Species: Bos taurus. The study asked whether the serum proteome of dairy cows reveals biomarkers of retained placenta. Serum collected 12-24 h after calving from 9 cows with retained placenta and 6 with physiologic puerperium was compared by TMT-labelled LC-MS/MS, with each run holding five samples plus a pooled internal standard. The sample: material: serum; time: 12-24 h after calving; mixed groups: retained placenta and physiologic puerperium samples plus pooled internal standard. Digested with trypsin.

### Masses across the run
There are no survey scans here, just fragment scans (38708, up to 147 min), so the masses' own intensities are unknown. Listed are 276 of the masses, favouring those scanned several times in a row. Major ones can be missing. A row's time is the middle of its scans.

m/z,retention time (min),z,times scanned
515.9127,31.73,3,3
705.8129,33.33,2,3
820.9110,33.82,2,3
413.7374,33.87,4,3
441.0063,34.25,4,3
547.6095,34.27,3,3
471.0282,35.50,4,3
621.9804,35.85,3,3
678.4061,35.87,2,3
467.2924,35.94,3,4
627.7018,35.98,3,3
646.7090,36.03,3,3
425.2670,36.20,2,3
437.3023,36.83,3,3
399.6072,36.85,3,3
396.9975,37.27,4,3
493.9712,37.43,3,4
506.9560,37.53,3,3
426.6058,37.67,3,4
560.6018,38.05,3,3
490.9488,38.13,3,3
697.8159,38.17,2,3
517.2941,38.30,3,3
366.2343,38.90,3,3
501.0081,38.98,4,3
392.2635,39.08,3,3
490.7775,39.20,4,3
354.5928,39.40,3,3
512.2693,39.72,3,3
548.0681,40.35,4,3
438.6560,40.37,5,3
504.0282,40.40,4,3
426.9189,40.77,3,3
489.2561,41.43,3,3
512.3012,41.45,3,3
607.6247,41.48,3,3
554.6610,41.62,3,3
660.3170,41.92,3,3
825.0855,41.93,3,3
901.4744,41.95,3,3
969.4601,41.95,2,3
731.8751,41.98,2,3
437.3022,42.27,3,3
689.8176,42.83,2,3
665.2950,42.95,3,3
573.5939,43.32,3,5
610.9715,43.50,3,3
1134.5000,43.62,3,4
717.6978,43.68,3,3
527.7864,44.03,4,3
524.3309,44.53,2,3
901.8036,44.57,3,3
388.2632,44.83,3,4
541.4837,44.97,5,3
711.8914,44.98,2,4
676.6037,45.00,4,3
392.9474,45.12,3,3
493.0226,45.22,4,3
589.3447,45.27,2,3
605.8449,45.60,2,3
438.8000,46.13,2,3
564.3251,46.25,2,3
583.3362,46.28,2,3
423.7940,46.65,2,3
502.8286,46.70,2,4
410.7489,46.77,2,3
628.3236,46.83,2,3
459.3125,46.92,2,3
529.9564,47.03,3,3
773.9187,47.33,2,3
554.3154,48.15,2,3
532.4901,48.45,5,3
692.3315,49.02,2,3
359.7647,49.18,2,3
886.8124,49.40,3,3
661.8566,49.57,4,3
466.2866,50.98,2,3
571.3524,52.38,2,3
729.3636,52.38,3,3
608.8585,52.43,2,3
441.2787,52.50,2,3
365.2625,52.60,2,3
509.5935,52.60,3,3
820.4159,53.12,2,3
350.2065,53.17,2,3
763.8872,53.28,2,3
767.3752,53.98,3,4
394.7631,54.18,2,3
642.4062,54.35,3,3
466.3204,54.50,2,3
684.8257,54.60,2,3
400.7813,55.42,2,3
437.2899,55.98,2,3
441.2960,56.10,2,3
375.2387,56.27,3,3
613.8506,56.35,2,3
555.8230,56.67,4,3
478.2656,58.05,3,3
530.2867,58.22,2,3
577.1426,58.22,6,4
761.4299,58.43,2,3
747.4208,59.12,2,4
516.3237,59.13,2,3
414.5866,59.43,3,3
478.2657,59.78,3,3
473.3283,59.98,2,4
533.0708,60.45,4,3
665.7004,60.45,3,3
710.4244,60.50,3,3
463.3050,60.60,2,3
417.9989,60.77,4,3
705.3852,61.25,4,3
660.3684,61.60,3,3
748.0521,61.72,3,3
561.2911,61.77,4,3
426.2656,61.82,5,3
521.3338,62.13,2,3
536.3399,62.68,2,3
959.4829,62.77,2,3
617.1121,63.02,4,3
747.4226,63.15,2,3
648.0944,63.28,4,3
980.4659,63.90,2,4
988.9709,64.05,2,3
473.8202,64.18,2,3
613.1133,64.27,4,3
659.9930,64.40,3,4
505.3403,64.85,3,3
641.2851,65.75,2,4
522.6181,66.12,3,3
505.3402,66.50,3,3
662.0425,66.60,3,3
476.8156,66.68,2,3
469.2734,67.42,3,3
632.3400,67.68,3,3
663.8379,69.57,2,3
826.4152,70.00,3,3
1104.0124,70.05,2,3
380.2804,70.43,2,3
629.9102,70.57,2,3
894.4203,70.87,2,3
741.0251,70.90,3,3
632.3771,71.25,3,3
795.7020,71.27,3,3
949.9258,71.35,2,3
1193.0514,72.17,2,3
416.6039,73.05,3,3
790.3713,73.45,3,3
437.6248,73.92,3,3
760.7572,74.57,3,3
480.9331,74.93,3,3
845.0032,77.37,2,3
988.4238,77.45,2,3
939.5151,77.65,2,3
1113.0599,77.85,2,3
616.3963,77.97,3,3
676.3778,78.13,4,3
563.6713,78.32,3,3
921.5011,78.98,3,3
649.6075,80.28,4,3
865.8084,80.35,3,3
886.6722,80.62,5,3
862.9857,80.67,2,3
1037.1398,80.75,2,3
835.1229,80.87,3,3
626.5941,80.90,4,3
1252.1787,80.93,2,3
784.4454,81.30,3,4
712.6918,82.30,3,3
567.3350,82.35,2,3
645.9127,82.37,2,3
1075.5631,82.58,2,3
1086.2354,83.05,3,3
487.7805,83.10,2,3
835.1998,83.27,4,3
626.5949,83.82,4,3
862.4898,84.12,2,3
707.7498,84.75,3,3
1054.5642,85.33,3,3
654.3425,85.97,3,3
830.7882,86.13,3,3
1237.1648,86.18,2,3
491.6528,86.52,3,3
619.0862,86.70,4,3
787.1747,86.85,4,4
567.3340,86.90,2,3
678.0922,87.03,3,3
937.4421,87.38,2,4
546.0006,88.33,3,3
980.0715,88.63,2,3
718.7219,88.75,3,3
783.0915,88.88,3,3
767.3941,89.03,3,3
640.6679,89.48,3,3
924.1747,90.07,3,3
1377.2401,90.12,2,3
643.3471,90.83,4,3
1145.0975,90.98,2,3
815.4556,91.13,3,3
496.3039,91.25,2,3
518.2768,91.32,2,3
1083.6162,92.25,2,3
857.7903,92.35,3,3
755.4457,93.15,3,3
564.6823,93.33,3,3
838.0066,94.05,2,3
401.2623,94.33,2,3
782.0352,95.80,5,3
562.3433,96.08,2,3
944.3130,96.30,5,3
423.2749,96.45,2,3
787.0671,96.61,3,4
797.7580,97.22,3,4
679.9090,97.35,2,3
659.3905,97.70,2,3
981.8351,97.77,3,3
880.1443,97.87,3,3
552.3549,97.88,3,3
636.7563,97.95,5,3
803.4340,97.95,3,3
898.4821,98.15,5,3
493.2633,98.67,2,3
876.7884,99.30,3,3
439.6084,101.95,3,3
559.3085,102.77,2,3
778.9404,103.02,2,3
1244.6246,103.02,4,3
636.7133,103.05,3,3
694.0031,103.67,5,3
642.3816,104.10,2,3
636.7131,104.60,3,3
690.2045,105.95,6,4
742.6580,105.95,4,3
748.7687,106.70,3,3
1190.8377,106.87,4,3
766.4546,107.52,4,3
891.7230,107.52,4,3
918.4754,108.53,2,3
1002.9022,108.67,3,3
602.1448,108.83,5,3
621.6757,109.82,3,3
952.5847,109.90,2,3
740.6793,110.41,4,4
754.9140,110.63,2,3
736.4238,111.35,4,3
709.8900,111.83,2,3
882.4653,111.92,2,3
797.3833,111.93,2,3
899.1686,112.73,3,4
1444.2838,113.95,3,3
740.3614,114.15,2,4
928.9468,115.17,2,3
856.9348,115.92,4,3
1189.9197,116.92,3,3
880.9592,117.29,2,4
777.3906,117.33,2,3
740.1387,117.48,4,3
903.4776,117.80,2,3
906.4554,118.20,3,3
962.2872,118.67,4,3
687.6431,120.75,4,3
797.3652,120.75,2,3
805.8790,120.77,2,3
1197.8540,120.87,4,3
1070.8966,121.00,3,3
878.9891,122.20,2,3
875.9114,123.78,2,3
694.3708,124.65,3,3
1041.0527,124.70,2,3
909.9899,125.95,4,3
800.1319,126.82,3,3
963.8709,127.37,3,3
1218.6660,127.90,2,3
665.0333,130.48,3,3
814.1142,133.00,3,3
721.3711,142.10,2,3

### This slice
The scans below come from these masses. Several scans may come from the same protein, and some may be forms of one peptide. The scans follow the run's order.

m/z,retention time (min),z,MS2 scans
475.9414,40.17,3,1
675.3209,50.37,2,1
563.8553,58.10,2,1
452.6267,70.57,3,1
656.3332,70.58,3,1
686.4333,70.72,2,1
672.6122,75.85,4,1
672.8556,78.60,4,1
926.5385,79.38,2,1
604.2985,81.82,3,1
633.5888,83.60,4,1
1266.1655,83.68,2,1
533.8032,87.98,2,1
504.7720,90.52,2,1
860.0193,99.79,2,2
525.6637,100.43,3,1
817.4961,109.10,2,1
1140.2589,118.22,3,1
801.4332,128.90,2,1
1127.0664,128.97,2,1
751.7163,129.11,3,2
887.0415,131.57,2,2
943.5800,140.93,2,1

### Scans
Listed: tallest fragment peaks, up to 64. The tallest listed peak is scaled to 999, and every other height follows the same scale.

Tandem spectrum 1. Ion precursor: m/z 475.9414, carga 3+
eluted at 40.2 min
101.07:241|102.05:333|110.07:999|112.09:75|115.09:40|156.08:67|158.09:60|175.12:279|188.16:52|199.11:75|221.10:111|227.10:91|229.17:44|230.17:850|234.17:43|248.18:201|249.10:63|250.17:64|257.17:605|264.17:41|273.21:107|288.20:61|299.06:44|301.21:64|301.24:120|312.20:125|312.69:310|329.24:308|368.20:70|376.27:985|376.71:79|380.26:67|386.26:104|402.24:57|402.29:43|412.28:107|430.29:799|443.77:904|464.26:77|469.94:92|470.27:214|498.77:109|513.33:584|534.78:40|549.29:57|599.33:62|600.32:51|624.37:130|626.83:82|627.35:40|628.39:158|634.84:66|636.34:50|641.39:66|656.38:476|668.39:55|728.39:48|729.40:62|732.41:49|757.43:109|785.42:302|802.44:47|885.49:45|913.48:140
First choice: [TMT6plex]-LSPEEQHK[TMT6plex]
Reliability: very high, 99%
Identified fragments:
110.07,immonium H
376.27,y1
230.17,whole tag
430.29,b2
257.17,y2(2+)
513.33,y2
656.38,b4
102.05,immonium E
312.69,y3-NH3(2+)
785.42,b5
101.07,immonium Q
470.27,parent-NH3(3+)
628.39,a4
913.48,b6
624.37,y3-NH3
498.77,y6(2+)
757.43,a5
412.28,b2-H2O
469.94,parent-H2O(3+)
227.10,internal-PE
376.71,y4-H2O(2+)
199.11,internal-PE-CO
641.39,y3
885.49,a6
402.29,a2

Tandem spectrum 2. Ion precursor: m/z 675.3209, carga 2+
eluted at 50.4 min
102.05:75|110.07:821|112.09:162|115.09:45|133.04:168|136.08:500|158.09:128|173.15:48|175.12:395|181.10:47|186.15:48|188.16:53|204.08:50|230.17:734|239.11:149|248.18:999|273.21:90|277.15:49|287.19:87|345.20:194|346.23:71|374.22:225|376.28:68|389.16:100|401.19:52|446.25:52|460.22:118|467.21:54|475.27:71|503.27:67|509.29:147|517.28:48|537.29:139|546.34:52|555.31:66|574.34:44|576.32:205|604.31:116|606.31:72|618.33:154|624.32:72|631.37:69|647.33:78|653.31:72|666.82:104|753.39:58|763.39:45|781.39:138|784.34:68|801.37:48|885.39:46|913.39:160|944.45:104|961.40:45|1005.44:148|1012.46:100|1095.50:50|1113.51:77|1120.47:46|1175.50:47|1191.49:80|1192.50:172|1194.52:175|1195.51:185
First choice: [TMT6plex]-DTATYYC[Carbamidomethyl]AR
Reliability: very high, 99%
Identified fragments:
230.17,whole tag
136.08,immonium Y
175.12,y1
345.20,b1
133.04,immonium C(cam)
112.09,immonium R-NH3
618.33,b4
1005.44,y8
781.39,b5
158.09,y1-NH3
944.45,b6
389.16,y3-NH3
753.39,a5
446.25,b2
517.28,b3
763.39,b5-H2O

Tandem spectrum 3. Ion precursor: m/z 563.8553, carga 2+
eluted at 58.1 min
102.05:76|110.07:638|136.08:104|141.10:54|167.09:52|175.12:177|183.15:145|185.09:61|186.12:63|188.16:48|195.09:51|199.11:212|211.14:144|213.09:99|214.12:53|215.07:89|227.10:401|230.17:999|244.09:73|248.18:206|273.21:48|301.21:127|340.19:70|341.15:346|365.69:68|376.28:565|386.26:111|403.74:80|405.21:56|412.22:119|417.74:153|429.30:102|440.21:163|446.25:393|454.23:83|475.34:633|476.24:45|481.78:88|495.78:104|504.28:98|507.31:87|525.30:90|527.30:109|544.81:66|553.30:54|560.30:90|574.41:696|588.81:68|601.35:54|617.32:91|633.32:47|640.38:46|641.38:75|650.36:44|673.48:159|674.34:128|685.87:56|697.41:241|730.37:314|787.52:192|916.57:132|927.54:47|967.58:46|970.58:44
First choice: LPENVVVK[TMT6plex]
Reliability: very high, 99%
Identified fragments:
230.17,whole tag
574.41,y3
475.34,y2
376.28,y1
341.15,internal-PEN
787.52,y5
440.21,internal-PENV
673.48,y4
183.15,a2
211.14,b2
916.57,y6
525.30,a5
507.31,y7(2+)
454.23,b4
102.05,immonium E
340.19,b3
553.30,b5

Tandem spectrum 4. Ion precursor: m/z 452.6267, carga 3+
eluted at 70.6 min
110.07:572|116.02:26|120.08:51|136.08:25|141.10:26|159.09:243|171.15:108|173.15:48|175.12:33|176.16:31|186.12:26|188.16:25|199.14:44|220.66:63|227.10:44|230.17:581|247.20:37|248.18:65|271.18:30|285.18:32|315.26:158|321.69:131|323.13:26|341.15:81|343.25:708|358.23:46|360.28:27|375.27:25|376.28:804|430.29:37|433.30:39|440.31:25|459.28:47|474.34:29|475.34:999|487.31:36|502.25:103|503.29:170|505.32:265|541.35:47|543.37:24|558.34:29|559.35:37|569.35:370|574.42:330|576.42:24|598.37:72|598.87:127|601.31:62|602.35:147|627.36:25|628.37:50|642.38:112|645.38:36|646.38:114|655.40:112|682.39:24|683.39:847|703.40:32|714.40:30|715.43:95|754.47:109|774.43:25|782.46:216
Relative to scan 3, this peptide measures about 229.16 Da heavier. Recurring here: scan 3's y1, y2 and y3. Shifted by that mass: scan 3's b2 to 440.31, b3 to 569.35, b4 to 683.39, b5 to 782.46.
First choice: [TMT6plex]-LPENVVVK[TMT6plex]
Reliability: very high, 99%
Identified fragments:
475.34,y2
683.39,b4
376.28,y1
343.25,b1
230.17,whole tag
569.35,b3
574.42,y3
782.46,b5
315.26,a1
655.40,a4
754.47,a5
171.15,internal-VV-CO
341.15,internal-PEN
541.35,a3
227.10,internal-PE
199.14,internal-VV
323.13,internal-PEN-H2O
440.31,b2

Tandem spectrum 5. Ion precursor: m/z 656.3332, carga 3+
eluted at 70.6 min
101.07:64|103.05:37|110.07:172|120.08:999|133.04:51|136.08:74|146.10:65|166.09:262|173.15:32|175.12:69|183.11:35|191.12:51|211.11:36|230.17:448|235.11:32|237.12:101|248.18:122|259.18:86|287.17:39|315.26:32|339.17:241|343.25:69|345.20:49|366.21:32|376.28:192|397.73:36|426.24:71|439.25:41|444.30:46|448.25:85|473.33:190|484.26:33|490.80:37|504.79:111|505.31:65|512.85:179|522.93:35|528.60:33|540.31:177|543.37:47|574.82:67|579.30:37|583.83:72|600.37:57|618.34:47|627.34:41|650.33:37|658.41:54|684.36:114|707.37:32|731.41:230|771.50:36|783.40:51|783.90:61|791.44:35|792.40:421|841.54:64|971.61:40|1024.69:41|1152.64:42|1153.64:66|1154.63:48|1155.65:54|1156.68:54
First choice: [TMT6plex]-RVDGHTLASSNTDFAF
Reliability: very high, 99%
Identified fragments:
120.08,immonium F
230.17,whole tag
792.40,b13(2+)
166.09,y1
540.31,b8(2+)
110.07,immonium H
684.36,b11(2+)
504.79,b7(2+)
237.12,y2
448.25,b6(2+)
583.83,b9(2+)
574.82,b9-H2O(2+)
783.90,b13-NH3(2+)
600.37,b3
783.40,b13-H2O(2+)
618.34,b10-H2O(2+)
439.25,b6-H2O(2+)
627.34,b10(2+)
650.33,parent-H2O(3+)
397.73,b5(2+)

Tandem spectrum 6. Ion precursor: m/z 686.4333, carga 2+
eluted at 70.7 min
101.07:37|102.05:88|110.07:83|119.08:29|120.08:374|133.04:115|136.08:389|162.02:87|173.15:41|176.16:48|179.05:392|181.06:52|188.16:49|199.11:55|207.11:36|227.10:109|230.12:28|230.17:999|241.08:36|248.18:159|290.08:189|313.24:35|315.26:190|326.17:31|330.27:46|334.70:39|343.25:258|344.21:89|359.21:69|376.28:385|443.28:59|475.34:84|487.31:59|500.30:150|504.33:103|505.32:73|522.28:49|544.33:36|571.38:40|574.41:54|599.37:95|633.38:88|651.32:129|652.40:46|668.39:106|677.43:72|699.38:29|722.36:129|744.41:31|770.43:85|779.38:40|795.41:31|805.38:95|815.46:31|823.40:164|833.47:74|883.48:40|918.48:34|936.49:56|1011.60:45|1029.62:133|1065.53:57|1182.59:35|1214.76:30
Relative to scan 4, this peptide measures about 15.99 Da heavier. Recurring here: scan 4's b1, y1, y2 and y3. Moved by the same mass: that scan's b4 to 699.38.
First choice: [TMT6plex]-LP[Oxidation]ENVVVK[TMT6plex]
Reliability: moderate, 65%
Identified fragments:
230.17,whole tag
376.28,y1
343.25,b1
315.26,a1
1029.62,y7
102.05,immonium E
475.34,y2
677.43,parent-H2O(2+)
574.41,y3
1011.60,y7-H2O
699.38,b4

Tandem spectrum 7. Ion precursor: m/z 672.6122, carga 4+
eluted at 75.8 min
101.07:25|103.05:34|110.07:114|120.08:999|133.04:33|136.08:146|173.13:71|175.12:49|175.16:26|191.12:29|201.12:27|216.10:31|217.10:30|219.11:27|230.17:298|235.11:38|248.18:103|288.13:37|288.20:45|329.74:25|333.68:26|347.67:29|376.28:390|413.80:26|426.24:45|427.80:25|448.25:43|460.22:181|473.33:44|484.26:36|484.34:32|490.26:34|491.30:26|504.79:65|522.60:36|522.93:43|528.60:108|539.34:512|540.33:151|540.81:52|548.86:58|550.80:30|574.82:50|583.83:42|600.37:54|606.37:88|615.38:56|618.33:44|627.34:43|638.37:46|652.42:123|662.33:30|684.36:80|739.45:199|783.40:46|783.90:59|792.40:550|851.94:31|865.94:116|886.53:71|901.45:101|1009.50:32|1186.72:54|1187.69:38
Compared with scan 5, this peptide measures about 720.44 Da heavier. The peaks in common include scan 5's b3, b6(2+), b7(2+), b9(2+), b10(2+), b11(2+) and b13(2+). Moved by the same mass: that scan's y1 to 886.53 (y5 here).
First choice: [TMT6plex]-RVDGHTLASSNTDFAFSLYK[TMT6plex]
Reliability: very high, 99%
Identified fragments:
120.08,immonium F
792.40,b13(2+)
539.34,y2
376.28,y1
230.17,whole tag
739.45,y4
136.08,immonium Y
652.42,y3
865.94,b14(2+)
110.07,immonium H
528.60,b13(3+)
901.45,b15(2+)
684.36,b11(2+)
886.53,y5
173.13,internal-SL-CO
504.79,b7(2+)
783.90,b13-NH3(2+)
600.37,b3
574.82,b9-H2O(2+)
783.40,b13-H2O(2+)
618.33,b10-H2O(2+)
448.25,b6(2+)
627.34,b10(2+)
583.83,b9(2+)
235.11,internal-FS
490.26,b12(3+)
1009.50,b17-H2O(2+)
216.10,internal-NT
217.10,internal-FS-H2O
191.12,internal-FA-CO
201.12,internal-SL
219.11,internal-FA

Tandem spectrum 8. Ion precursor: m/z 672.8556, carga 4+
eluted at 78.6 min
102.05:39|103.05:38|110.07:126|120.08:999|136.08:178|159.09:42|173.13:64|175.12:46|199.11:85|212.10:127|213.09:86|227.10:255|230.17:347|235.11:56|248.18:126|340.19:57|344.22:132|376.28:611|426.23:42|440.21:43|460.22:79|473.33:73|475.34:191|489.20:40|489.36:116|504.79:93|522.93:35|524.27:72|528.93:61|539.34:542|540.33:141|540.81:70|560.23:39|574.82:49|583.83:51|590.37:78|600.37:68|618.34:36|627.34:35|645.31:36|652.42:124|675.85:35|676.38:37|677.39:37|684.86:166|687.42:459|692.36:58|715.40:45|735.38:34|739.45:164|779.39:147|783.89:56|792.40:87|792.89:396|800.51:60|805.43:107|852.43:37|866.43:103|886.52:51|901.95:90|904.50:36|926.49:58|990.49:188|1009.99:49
Relative to scan 7, the neutral mass is about 0.97 Da heavier. Recurring here: scan 7's b7(2+), b9(2+), b10(2+), y1, y2, y3, y4 and y5. Moved by the same mass, divided by the ion's charge: that scan's b11(2+) to 684.86, b13(2+) to 792.89, b13(3+) to 528.93, b14(2+) to 866.43, b15(2+) to 901.95.
First choice: [TMT6plex]-RVDGHTLASSN[Deamidated]TDFAFSLYK[TMT6plex]
Reliability: very high, 98%
Identified fragments:
120.08,immonium F
376.28,y1
539.34,y2
792.89,b13(2+)
230.17,whole tag
136.08,immonium Y
684.86,b11(2+)
739.45,y4
110.07,immonium H
652.42,y3
866.43,b14(2+)
504.79,b7(2+)
901.95,b15(2+)
600.37,b3
528.93,b13(3+)
235.11,internal-FS
783.89,b13-H2O(2+)
583.83,b9(2+)
886.52,y5
1009.99,b17-H2O(2+)
574.82,b9-H2O(2+)
618.34,b10-H2O(2+)
675.85,b11-H2O(2+)
627.34,b10(2+)
735.38,b12(2+)

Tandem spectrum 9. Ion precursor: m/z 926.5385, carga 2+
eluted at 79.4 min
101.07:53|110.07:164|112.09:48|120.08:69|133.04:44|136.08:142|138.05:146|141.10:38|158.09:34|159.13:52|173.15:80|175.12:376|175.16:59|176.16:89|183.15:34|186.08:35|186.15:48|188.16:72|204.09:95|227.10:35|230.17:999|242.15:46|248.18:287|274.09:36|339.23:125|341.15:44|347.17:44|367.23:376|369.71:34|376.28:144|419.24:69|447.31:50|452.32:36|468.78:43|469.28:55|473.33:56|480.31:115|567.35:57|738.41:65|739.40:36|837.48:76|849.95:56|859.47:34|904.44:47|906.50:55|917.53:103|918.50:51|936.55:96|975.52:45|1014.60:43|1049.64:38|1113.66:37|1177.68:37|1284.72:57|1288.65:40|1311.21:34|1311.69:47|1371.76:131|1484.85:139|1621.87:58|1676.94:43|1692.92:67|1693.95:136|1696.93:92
First choice: [TMT6plex]-HLSGNVVLQLTLGDR selected as M+1
Reliability: very high, 99%
Identified fragments:
230.17,whole tag
175.12,y1
367.23,b1
110.07,immonium H
1484.85,y14
1371.76,y13
339.23,a1
480.31,b2
917.53,parent-NH3(2+)
936.55,b7
837.48,b6
738.41,b5
1284.72,y12
567.35,b3
469.28,b7(2+) iso1
101.07,immonium Q
112.09,immonium R-NH3
347.17,y3
1676.94,b14
1014.60,y9
468.78,b7(2+)
1049.64,b8
1113.66,y10
1177.68,b9
452.32,a2
158.09,y1-NH3

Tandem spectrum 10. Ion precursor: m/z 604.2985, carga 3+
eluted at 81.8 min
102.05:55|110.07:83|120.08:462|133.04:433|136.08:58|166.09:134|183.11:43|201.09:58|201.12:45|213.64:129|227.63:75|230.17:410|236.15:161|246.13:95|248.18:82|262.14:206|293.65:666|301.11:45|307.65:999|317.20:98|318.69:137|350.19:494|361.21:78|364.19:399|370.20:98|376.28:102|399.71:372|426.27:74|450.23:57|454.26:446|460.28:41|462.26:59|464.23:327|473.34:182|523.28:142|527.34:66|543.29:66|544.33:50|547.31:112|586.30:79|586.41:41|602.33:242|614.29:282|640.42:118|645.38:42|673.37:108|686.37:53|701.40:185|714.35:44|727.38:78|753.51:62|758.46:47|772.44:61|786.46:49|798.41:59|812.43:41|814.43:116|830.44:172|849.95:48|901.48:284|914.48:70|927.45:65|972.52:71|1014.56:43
Compared with scan 5, this peptide measures about 156.10 Da lighter. Recurring here: scan 5's y1. Moved by the same mass, divided by the ion's charge: that scan's b6(2+) to 370.20 (b5(2+) here), b8(2+) to 462.26 (b7(2+) here), b13(2+) to 714.35 (b12(2+) here).
First choice: [TMT6plex]-VDGHTLASSNTDFAF
Reliability: low, 50%
Identified fragments:
120.08,immonium F
230.17,whole tag
166.09,y1
370.20,b5(2+)
110.07,immonium H
462.26,b7(2+)
714.35,b12(2+)

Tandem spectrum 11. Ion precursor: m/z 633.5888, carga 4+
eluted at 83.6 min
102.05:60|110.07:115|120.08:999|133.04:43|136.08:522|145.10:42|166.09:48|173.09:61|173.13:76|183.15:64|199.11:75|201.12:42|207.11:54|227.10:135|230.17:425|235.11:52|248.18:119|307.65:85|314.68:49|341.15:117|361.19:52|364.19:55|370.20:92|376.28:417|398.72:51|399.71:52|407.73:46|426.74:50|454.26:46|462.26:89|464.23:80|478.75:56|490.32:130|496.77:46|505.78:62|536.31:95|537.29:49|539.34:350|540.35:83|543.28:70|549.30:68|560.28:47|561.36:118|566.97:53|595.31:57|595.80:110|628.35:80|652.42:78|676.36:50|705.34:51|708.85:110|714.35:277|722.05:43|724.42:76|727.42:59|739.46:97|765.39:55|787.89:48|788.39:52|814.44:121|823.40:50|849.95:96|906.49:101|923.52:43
Relative to scan 7, the neutral mass is about 156.09 Da lighter. Shared peaks include scan 7's y1, y2, y3 and y4. Moved by the same mass, divided by the ion's charge: scan 7's b6(2+) to 370.20 (b5(2+) here), b7(2+) to 426.74 (b6(2+) here), b9(2+) to 505.78 (b8(2+) here), b10(2+) to 549.30 (b9(2+) here), b13(2+) to 714.35 (b12(2+) here).
First choice: [TMT6plex]-VDGHTLASSNTDFAFSLYK[TMT6plex]
Reliability: high, 90%
Identified fragments:
120.08,immonium F
136.08,immonium Y
230.17,whole tag
376.28,y1
539.34,y2
714.35,b12(2+)
110.07,immonium H
739.46,y4
370.20,b5(2+)
462.26,b7(2+)
652.42,y3
173.13,internal-SL-CO
549.30,b9(2+)
505.78,b8(2+)
207.11,internal-FS-CO
361.19,b5-H2O(2+)
788.39,b13(2+) iso1
235.11,internal-FS
705.34,b12-H2O(2+)
426.74,b6(2+)
823.40,b14(2+)
787.89,b13(2+)
496.77,b8-H2O(2+)
923.52,b7
201.12,internal-SL

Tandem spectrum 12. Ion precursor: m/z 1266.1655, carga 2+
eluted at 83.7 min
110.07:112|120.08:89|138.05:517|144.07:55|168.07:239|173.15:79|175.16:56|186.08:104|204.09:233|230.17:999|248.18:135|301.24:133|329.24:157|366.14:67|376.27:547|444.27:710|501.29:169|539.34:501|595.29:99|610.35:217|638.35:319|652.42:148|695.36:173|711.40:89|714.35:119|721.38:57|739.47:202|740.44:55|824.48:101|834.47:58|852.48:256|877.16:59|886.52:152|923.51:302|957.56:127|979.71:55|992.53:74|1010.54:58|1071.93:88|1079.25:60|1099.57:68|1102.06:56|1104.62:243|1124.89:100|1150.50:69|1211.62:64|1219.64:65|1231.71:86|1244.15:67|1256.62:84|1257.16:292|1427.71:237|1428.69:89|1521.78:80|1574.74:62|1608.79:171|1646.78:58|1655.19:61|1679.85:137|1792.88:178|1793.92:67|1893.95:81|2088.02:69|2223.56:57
The same neutral mass as scan 11, in a different charge state and at about the same time. Shared peaks include scan 11's b7, b12(2+), y1, y2 and y3.
First choice: [TMT6plex]-VDGHTLASSNTDFAFSLYK[TMT6plex]
Reliability: very high, 99%
Identified fragments:
230.17,whole tag
444.27,b2
376.27,y1
539.34,y2
638.35,b4
923.51,b7
1257.16,parent-H2O(2+)
852.48,b6
1104.62,y7
1427.71,b12
610.35,a4
1792.88,b15
1608.79,y12
501.29,b3
329.24,b1
886.52,y5
652.42,y3
1679.85,y13
301.24,a1
957.56,y6
714.35,b12(2+)
110.07,immonium H
824.48,a6
120.08,immonium F
1893.95,y15
1521.78,y11
992.53,b8-H2O
2088.02,y17
1219.64,y8
1211.62,b10
1574.74,b13
834.47,b6-H2O
1010.54,b8
721.38,b5-H2O
1102.06,y18(2+)

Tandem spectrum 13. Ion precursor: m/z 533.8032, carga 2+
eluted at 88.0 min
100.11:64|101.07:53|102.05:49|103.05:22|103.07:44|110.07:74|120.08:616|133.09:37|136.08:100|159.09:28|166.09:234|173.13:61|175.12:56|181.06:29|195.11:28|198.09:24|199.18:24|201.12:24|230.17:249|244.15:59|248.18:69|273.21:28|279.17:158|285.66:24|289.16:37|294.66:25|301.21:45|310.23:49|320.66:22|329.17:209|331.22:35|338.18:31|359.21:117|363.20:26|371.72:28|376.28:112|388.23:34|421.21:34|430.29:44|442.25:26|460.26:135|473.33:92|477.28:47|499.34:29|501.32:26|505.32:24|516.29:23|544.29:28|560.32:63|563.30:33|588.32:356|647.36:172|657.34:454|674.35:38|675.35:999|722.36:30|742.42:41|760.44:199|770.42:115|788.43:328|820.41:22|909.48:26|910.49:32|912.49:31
First choice: [TMT6plex]-ETQSIIF
Reliability: very high, 99%
Identified fragments:
675.35,b4
120.08,immonium F
657.34,b4-H2O
588.32,b3
788.43,b5
230.17,whole tag
166.09,y1
760.44,a5
647.36,a4
279.17,y2
460.26,b2
359.21,b1
770.42,b5-H2O
560.32,a3
173.13,internal-SI-CO
101.07,immonium Q
102.05,immonium E
331.22,a1
442.25,b2-H2O
201.12,internal-SI

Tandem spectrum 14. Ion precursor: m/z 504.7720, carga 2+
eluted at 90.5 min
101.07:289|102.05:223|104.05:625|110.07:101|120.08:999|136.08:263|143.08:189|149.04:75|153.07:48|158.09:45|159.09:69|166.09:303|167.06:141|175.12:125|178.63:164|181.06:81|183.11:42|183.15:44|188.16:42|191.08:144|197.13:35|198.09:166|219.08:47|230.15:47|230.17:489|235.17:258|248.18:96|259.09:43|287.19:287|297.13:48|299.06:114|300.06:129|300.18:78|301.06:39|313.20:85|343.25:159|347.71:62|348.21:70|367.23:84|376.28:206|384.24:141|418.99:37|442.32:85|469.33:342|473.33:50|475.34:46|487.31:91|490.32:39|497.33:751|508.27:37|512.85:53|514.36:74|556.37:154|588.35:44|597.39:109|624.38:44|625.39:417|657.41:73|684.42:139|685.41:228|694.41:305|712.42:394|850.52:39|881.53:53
First choice: [TMT6plex]-GPIQSMF
Reliability: very high, 98%
Identified fragments:
120.08,immonium F
497.33,b3
104.05,immonium M
230.17,whole tag
625.39,b4
712.42,b5
469.33,a3
694.41,b5-H2O
166.09,y1
101.07,immonium Q
287.19,b1
191.08,internal-SM-CO
384.24,b2
684.42,a5
597.39,a4
297.13,y2
219.08,internal-SM

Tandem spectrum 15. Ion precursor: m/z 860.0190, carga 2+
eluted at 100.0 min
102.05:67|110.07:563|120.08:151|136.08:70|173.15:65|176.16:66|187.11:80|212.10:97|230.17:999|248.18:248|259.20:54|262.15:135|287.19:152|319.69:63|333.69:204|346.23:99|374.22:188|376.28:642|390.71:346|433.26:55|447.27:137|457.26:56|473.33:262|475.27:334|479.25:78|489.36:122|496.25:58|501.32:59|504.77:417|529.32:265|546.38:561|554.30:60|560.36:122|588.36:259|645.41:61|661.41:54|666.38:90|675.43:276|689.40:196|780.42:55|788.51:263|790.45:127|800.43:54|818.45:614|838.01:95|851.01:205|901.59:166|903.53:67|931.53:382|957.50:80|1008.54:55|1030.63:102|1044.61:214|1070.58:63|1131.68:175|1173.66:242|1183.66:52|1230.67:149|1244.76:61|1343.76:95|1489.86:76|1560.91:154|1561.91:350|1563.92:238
First choice: [TMT6plex]-GSTLTEILEGLK[TMT6plex]
Reliability: very high, 99%
Identified fragments:
230.17,whole tag
376.28,y1
818.45,b6
546.38,y3
931.53,b7
475.27,b3
675.43,y4
788.51,y5
588.36,b4
1173.66,b9
1044.61,b8
851.01,parent-H2O(2+)
689.40,b5
374.22,b2
1131.68,y8
901.59,y6
287.19,b1
1230.67,b10
447.27,a3
790.45,a6
560.36,a4
489.36,y2
1030.63,y7
346.23,a2
1343.76,b11
903.53,a7
102.05,immonium E
1244.76,y9
457.26,b3-H2O
661.41,a5
259.20,a1
800.43,b6-H2O

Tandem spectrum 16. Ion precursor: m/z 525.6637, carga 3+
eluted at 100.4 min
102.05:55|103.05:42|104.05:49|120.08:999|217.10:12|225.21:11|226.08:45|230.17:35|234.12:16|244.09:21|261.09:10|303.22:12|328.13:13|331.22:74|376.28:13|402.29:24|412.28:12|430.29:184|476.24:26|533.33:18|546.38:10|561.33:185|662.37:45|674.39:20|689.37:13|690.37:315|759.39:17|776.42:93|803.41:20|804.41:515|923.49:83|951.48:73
Against scan 15, the neutral mass is about 144.05 Da lighter. The peaks in common include that scan's y1 and y3. Shifted by that mass: that scan's b3 to 331.22 (b1 here), b6 to 674.39 (b4 here).
First choice: [TMT6plex]-TLTEILEGLK[TMT6plex]
Reliability: low, 55%
Identified fragments:
331.22,b1
102.05,immonium E
230.17,whole tag
674.39,b4
376.28,y1
303.22,a1
546.38,y3

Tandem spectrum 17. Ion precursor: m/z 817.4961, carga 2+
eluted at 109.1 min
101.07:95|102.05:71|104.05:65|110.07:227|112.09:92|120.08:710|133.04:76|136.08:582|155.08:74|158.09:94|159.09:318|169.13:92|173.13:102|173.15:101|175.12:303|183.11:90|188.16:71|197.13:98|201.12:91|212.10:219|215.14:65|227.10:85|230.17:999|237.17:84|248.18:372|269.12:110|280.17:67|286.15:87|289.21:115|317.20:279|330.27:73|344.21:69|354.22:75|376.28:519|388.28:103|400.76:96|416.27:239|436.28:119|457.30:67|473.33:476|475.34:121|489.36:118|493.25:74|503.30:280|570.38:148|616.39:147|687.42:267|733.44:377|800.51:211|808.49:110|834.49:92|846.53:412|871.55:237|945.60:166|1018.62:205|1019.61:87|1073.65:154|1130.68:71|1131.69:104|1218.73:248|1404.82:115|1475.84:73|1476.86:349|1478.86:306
First choice: [TMT6plex]-SVSIALAFLSLGAR
Reliability: very high, 99%
Identified fragments:
230.17,whole tag
120.08,immonium F
175.12,y1
503.30,b3
317.20,b1
687.42,b5
1218.73,b10
416.27,b2
871.55,b7
800.51,b6
1018.62,b8
616.39,b4
289.21,a1
808.49,parent-H2O(2+)
1131.69,b9
388.28,a2
158.09,y1-NH3
834.49,y8
112.09,immonium R-NH3
286.15,y3-NH3

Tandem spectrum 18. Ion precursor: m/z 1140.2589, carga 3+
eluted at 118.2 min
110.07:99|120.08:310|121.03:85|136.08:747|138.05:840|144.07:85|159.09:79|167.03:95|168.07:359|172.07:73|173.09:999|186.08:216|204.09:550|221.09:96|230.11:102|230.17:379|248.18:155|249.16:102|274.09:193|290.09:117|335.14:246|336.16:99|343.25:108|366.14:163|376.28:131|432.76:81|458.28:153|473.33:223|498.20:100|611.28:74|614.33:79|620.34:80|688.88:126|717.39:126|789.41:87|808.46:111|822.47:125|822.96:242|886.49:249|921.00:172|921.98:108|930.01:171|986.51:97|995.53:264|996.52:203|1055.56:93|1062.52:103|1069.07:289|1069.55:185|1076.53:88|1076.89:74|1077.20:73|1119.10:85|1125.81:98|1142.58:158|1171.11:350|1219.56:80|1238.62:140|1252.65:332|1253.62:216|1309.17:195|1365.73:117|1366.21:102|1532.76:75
First choice: [TMT6plex]-LDTTETEK[TMT6plex]GPIQSMFFGYLLYGNYP[Oxidation]G selected as M+3
Reliability: moderate, 80%
Identified fragments:
136.08,immonium Y
230.17,whole tag
1171.11,b17(2+)
1252.65,b18(2+)
120.08,immonium F
1069.07,b15(2+)
995.53,b14(2+)
886.49,b12(2+)
335.14,internal-YGN
822.96,b11(2+) iso1
1309.17,b19(2+)
921.00,b13-H2O(2+)
930.01,b13(2+)
1142.58,b16(2+)
458.28,b2
688.88,b8(2+)
717.39,b9(2+)
822.47,b11(2+)
1365.73,b20(2+)
343.25,b1
498.20,internal-YGNY
986.51,b14-H2O(2+)
789.41,b5

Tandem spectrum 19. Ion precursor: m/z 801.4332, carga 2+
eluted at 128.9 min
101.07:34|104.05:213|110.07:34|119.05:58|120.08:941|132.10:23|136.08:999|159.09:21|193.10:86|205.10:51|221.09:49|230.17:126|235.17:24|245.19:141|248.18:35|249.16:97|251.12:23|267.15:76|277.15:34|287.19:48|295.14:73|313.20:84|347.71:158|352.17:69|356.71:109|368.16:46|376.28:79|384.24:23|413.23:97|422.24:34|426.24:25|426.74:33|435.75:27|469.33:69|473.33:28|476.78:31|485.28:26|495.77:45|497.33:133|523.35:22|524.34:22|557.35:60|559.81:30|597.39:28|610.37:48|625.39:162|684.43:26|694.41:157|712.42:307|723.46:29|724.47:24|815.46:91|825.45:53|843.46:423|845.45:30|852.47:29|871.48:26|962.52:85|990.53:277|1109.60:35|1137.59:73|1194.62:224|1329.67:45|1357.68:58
Compared with scan 14, this peptide measures about 593.32 Da heavier. Recurring here: that scan's b1, b2, b3, b4 and b5.
First choice: [TMT6plex]-GPIQSMFFGYLL
Reliability: very high, 99%
Identified fragments:
136.08,immonium Y
120.08,immonium F
843.46,b6
712.42,b5
990.53,b7
1194.62,b9
104.05,immonium M
625.39,b4
694.41,b5-H2O
245.19,y2
497.33,b3
230.17,whole tag
249.16,internal-YL-CO
815.46,a6
193.10,internal-GY-CO
267.15,internal-FF-CO
295.14,internal-FF
1137.59,b8
352.17,internal-FFG
469.33,a3
1357.68,b10
825.45,b6-H2O
205.10,internal-FG
221.09,internal-GY
287.19,b1
368.16,internal-FGY
1109.60,a8
101.07,immonium Q
277.15,internal-YL
597.39,a4
684.43,a5
132.10,y1
384.24,b2

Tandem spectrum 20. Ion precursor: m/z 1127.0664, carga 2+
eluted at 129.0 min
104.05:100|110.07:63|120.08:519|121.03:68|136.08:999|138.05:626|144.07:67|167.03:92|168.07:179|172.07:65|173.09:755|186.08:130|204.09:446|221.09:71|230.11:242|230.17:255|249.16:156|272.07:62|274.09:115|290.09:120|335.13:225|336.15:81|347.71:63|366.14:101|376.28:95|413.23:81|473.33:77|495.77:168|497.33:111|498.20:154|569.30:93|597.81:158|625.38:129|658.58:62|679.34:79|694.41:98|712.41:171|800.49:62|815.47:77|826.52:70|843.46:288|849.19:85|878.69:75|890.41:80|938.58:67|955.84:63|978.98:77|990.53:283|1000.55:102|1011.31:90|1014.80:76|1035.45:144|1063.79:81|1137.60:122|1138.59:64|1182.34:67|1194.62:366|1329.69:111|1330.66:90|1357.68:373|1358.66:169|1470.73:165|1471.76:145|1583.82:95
Relative to scan 19, the neutral mass is about 651.27 Da heavier. The peaks in common include scan 19's b3, b4, b5, b6, b7, b8, b9 and b10.
First choice: [TMT6plex]-GPIQSMFFGYLLYGNYPG
Reliability: very high, 99%
Identified fragments:
136.08,immonium Y
173.09,y2
120.08,immonium F
1357.68,b10
1194.62,b9
843.46,b6
990.53,b7
230.17,whole tag
335.13,internal-YGN
712.41,b5
498.20,internal-YGNY
625.38,b4
1137.60,b8
497.33,b3
1329.69,a10
104.05,immonium M
694.41,b5-H2O
336.15,y3
815.47,a6
221.09,internal-GY
172.07,internal-GN

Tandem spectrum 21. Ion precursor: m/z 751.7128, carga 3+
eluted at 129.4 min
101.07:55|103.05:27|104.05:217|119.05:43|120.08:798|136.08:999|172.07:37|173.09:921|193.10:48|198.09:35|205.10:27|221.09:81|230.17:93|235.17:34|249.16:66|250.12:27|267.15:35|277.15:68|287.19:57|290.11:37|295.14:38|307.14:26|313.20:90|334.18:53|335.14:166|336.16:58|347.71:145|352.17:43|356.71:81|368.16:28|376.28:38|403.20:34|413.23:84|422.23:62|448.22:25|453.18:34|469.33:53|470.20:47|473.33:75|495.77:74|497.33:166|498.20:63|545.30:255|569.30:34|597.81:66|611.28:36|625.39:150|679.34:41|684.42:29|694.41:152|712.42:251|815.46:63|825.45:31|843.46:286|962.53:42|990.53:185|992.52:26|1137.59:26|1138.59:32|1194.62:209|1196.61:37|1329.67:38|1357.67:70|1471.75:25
Same neutral mass as scan 20, in a different charge state and at about the same time. Shared peaks include that scan's b5, b6, b7, b8, b9, b10, y2 and y3.
First choice: [TMT6plex]-GPIQSMFFGYLLYGNYPG
Reliability: very high, 99%
Identified fragments:
136.08,immonium Y
173.09,y2
120.08,immonium F
843.46,b6
712.42,b5
104.05,immonium M
1194.62,b9
990.53,b7
335.14,internal-YGN
497.33,b3
694.41,b5-H2O
625.39,b4
230.17,whole tag
221.09,internal-GY
1357.67,b10
277.15,internal-YL
249.16,internal-YL-CO
815.46,a6
498.20,internal-YGNY
336.16,y3
287.19,b1
101.07,immonium Q
469.33,a3
334.18,internal-GYL
193.10,internal-GY-CO
352.17,internal-FFG
962.53,a7
295.14,internal-FF
172.07,internal-GN
267.15,internal-FF-CO
1138.59,b8 iso1
825.45,b6-H2O
684.42,a5
368.16,internal-FGY
205.10,internal-FG
1137.59,b8
448.22,internal-LYGN

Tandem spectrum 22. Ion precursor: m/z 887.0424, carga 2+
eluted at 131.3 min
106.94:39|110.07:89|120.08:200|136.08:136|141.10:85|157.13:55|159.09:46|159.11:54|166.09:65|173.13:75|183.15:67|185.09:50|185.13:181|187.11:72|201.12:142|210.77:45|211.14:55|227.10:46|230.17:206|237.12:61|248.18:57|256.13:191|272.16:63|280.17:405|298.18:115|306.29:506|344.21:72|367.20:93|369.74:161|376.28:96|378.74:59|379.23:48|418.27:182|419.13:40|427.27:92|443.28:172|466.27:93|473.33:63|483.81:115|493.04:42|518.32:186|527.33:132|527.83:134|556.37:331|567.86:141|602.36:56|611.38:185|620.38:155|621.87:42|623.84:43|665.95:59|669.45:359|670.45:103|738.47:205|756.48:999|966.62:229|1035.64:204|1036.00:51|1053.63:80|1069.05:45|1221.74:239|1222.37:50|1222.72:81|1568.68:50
First choice: [TMT6plex]-NVILSPLSVSIALAF
Reliability: very high, 99%
Identified fragments:
756.48,b5
280.17,internal-LSP-H2O
669.45,b4
556.37,b3
1221.74,b10-H2O
966.62,b7
230.17,whole tag
738.47,b5-H2O
1035.64,b8-H2O
120.08,immonium F
443.28,b2
298.18,internal-LSP
1222.72,b10-NH3
344.21,b1
166.09,y1
272.16,internal-SIA
237.12,y2

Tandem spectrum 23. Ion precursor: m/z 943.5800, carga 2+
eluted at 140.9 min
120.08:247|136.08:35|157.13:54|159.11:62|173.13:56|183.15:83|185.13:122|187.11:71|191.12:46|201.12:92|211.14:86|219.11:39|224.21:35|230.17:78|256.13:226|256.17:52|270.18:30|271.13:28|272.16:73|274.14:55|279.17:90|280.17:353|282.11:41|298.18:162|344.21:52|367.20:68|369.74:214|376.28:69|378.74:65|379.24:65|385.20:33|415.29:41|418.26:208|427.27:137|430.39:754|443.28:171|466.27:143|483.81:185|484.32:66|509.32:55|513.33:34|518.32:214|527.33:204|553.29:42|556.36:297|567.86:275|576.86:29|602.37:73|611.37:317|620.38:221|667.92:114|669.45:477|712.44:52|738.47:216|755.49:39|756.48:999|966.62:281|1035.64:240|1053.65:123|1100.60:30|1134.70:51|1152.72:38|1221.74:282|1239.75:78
Compared with scan 22, the neutral mass is about 113.08 Da heavier. Shared peaks include scan 22's b1, b2, b3, b4, b5 and b7. Moved by the same mass: that scan's y1 to 279.17 (y2 here).
First choice: [TMT6plex]-NVILSPLSVSIALAFL
Reliability: very high, 99%
Identified fragments:
756.48,b5
669.45,b4
280.17,internal-LSP-H2O
556.36,b3
1221.74,b10-H2O
966.62,b7
120.08,immonium F
1035.64,b8-H2O
256.13,internal-SVS-H2O
738.47,b5-H2O
443.28,b2
298.18,internal-LSP
1053.65,b8
279.17,y2
1239.75,b10
230.17,whole tag
272.16,internal-SIA
274.14,internal-SVS
256.17,internal-ALA
344.21,b1
1134.70,b9-H2O
415.29,a2
1152.72,b9

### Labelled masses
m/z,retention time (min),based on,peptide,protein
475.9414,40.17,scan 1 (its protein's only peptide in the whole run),[TMT6plex]-LSPEEQHK[TMT6plex],RCN2 (rests on one peptide)
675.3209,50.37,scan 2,[TMT6plex]-DTATYYC[Carbamidomethyl]AR,Ig-like domain-containing protein (A0AAA9SHI3)
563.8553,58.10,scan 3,LPENVVVK[TMT6plex],SERPINA3-1 (or a close relative)
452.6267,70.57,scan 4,[TMT6plex]-LPENVVVK[TMT6plex],SERPINA3-1 (or a close relative)
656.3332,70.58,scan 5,[TMT6plex]-RVDGHTLASSNTDFAF,SERPINA3-1 (or a close relative)
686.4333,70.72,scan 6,[TMT6plex]-LP[Oxidation]ENVVVK[TMT6plex] (uncertain),"SERPINA3-1 (or a close relative), if the peptide is right"
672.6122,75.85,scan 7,[TMT6plex]-RVDGHTLASSNTDFAFSLYK[TMT6plex],SERPINA3-1 (or a close relative)
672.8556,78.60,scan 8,[TMT6plex]-RVDGHTLASSN[Deamidated]TDFAFSLYK[TMT6plex],SERPINA3-1 (or a close relative)
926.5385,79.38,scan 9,[TMT6plex]-HLSGNVVLQLTLGDR selected as M+1,Protein HP-25 homolog 2 (Q2KIU3)
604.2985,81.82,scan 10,[TMT6plex]-VDGHTLASSNTDFAF (uncertain),"SERPINA3-1 (or a close relative), if the peptide is right"
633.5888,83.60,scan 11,[TMT6plex]-VDGHTLASSNTDFAFSLYK[TMT6plex],SERPINA3-1 (or a close relative)
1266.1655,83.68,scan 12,[TMT6plex]-VDGHTLASSNTDFAFSLYK[TMT6plex],SERPINA3-1 (or a close relative)
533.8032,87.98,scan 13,[TMT6plex]-ETQSIIF,a variant or close relative of SERPINA3-1
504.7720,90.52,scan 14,[TMT6plex]-GPIQSMF,Protein HP-25 homolog 2 (Q2KIU3)
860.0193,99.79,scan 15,[TMT6plex]-GSTLTEILEGLK[TMT6plex],SERPINA3-1 (or a close relative)
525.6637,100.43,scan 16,[TMT6plex]-TLTEILEGLK[TMT6plex] (uncertain),"SERPINA3-1 (or a close relative), if the peptide is right"
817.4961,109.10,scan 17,[TMT6plex]-SVSIALAFLSLGAR,SERPINA3-1 (or a close relative)
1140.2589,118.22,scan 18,[TMT6plex]-LDTTETEK[TMT6plex]GPIQSMFFGYLLYGNYP[Oxidation]G selected as M+3 (uncertain),"Protein HP-25 homolog 2 (Q2KIU3), if the peptide is right"
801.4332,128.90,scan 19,[TMT6plex]-GPIQSMFFGYLL,Protein HP-25 homolog 2 (Q2KIU3)
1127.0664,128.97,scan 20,[TMT6plex]-GPIQSMFFGYLLYGNYPG,Protein HP-25 homolog 2 (Q2KIU3)
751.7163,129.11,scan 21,[TMT6plex]-GPIQSMFFGYLLYGNYPG,Protein HP-25 homolog 2 (Q2KIU3)
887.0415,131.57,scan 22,[TMT6plex]-NVILSPLSVSIALAF,SERPINA3-1 (or a close relative)
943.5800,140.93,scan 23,[TMT6plex]-NVILSPLSVSIALAFL,SERPINA3-1 (or a close relative)

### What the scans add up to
- Scans 3, 4, 5, 7, 8, 11, 12, 13, 15, 17, 22 and 23: 9 peptides of Serpin A3-1 (SERPINA3-1, Q9TTE1) or of its close relatives. Scans 6, 10 and 16 may belong here too.
- Scans 9, 14, 19, 20 and 21: 4 peptides of Protein HP-25 homolog 2 (Q2KIU3). These scans cover residues 169-183 and 198-215 of its 215 residues. Scan 18 may belong here too.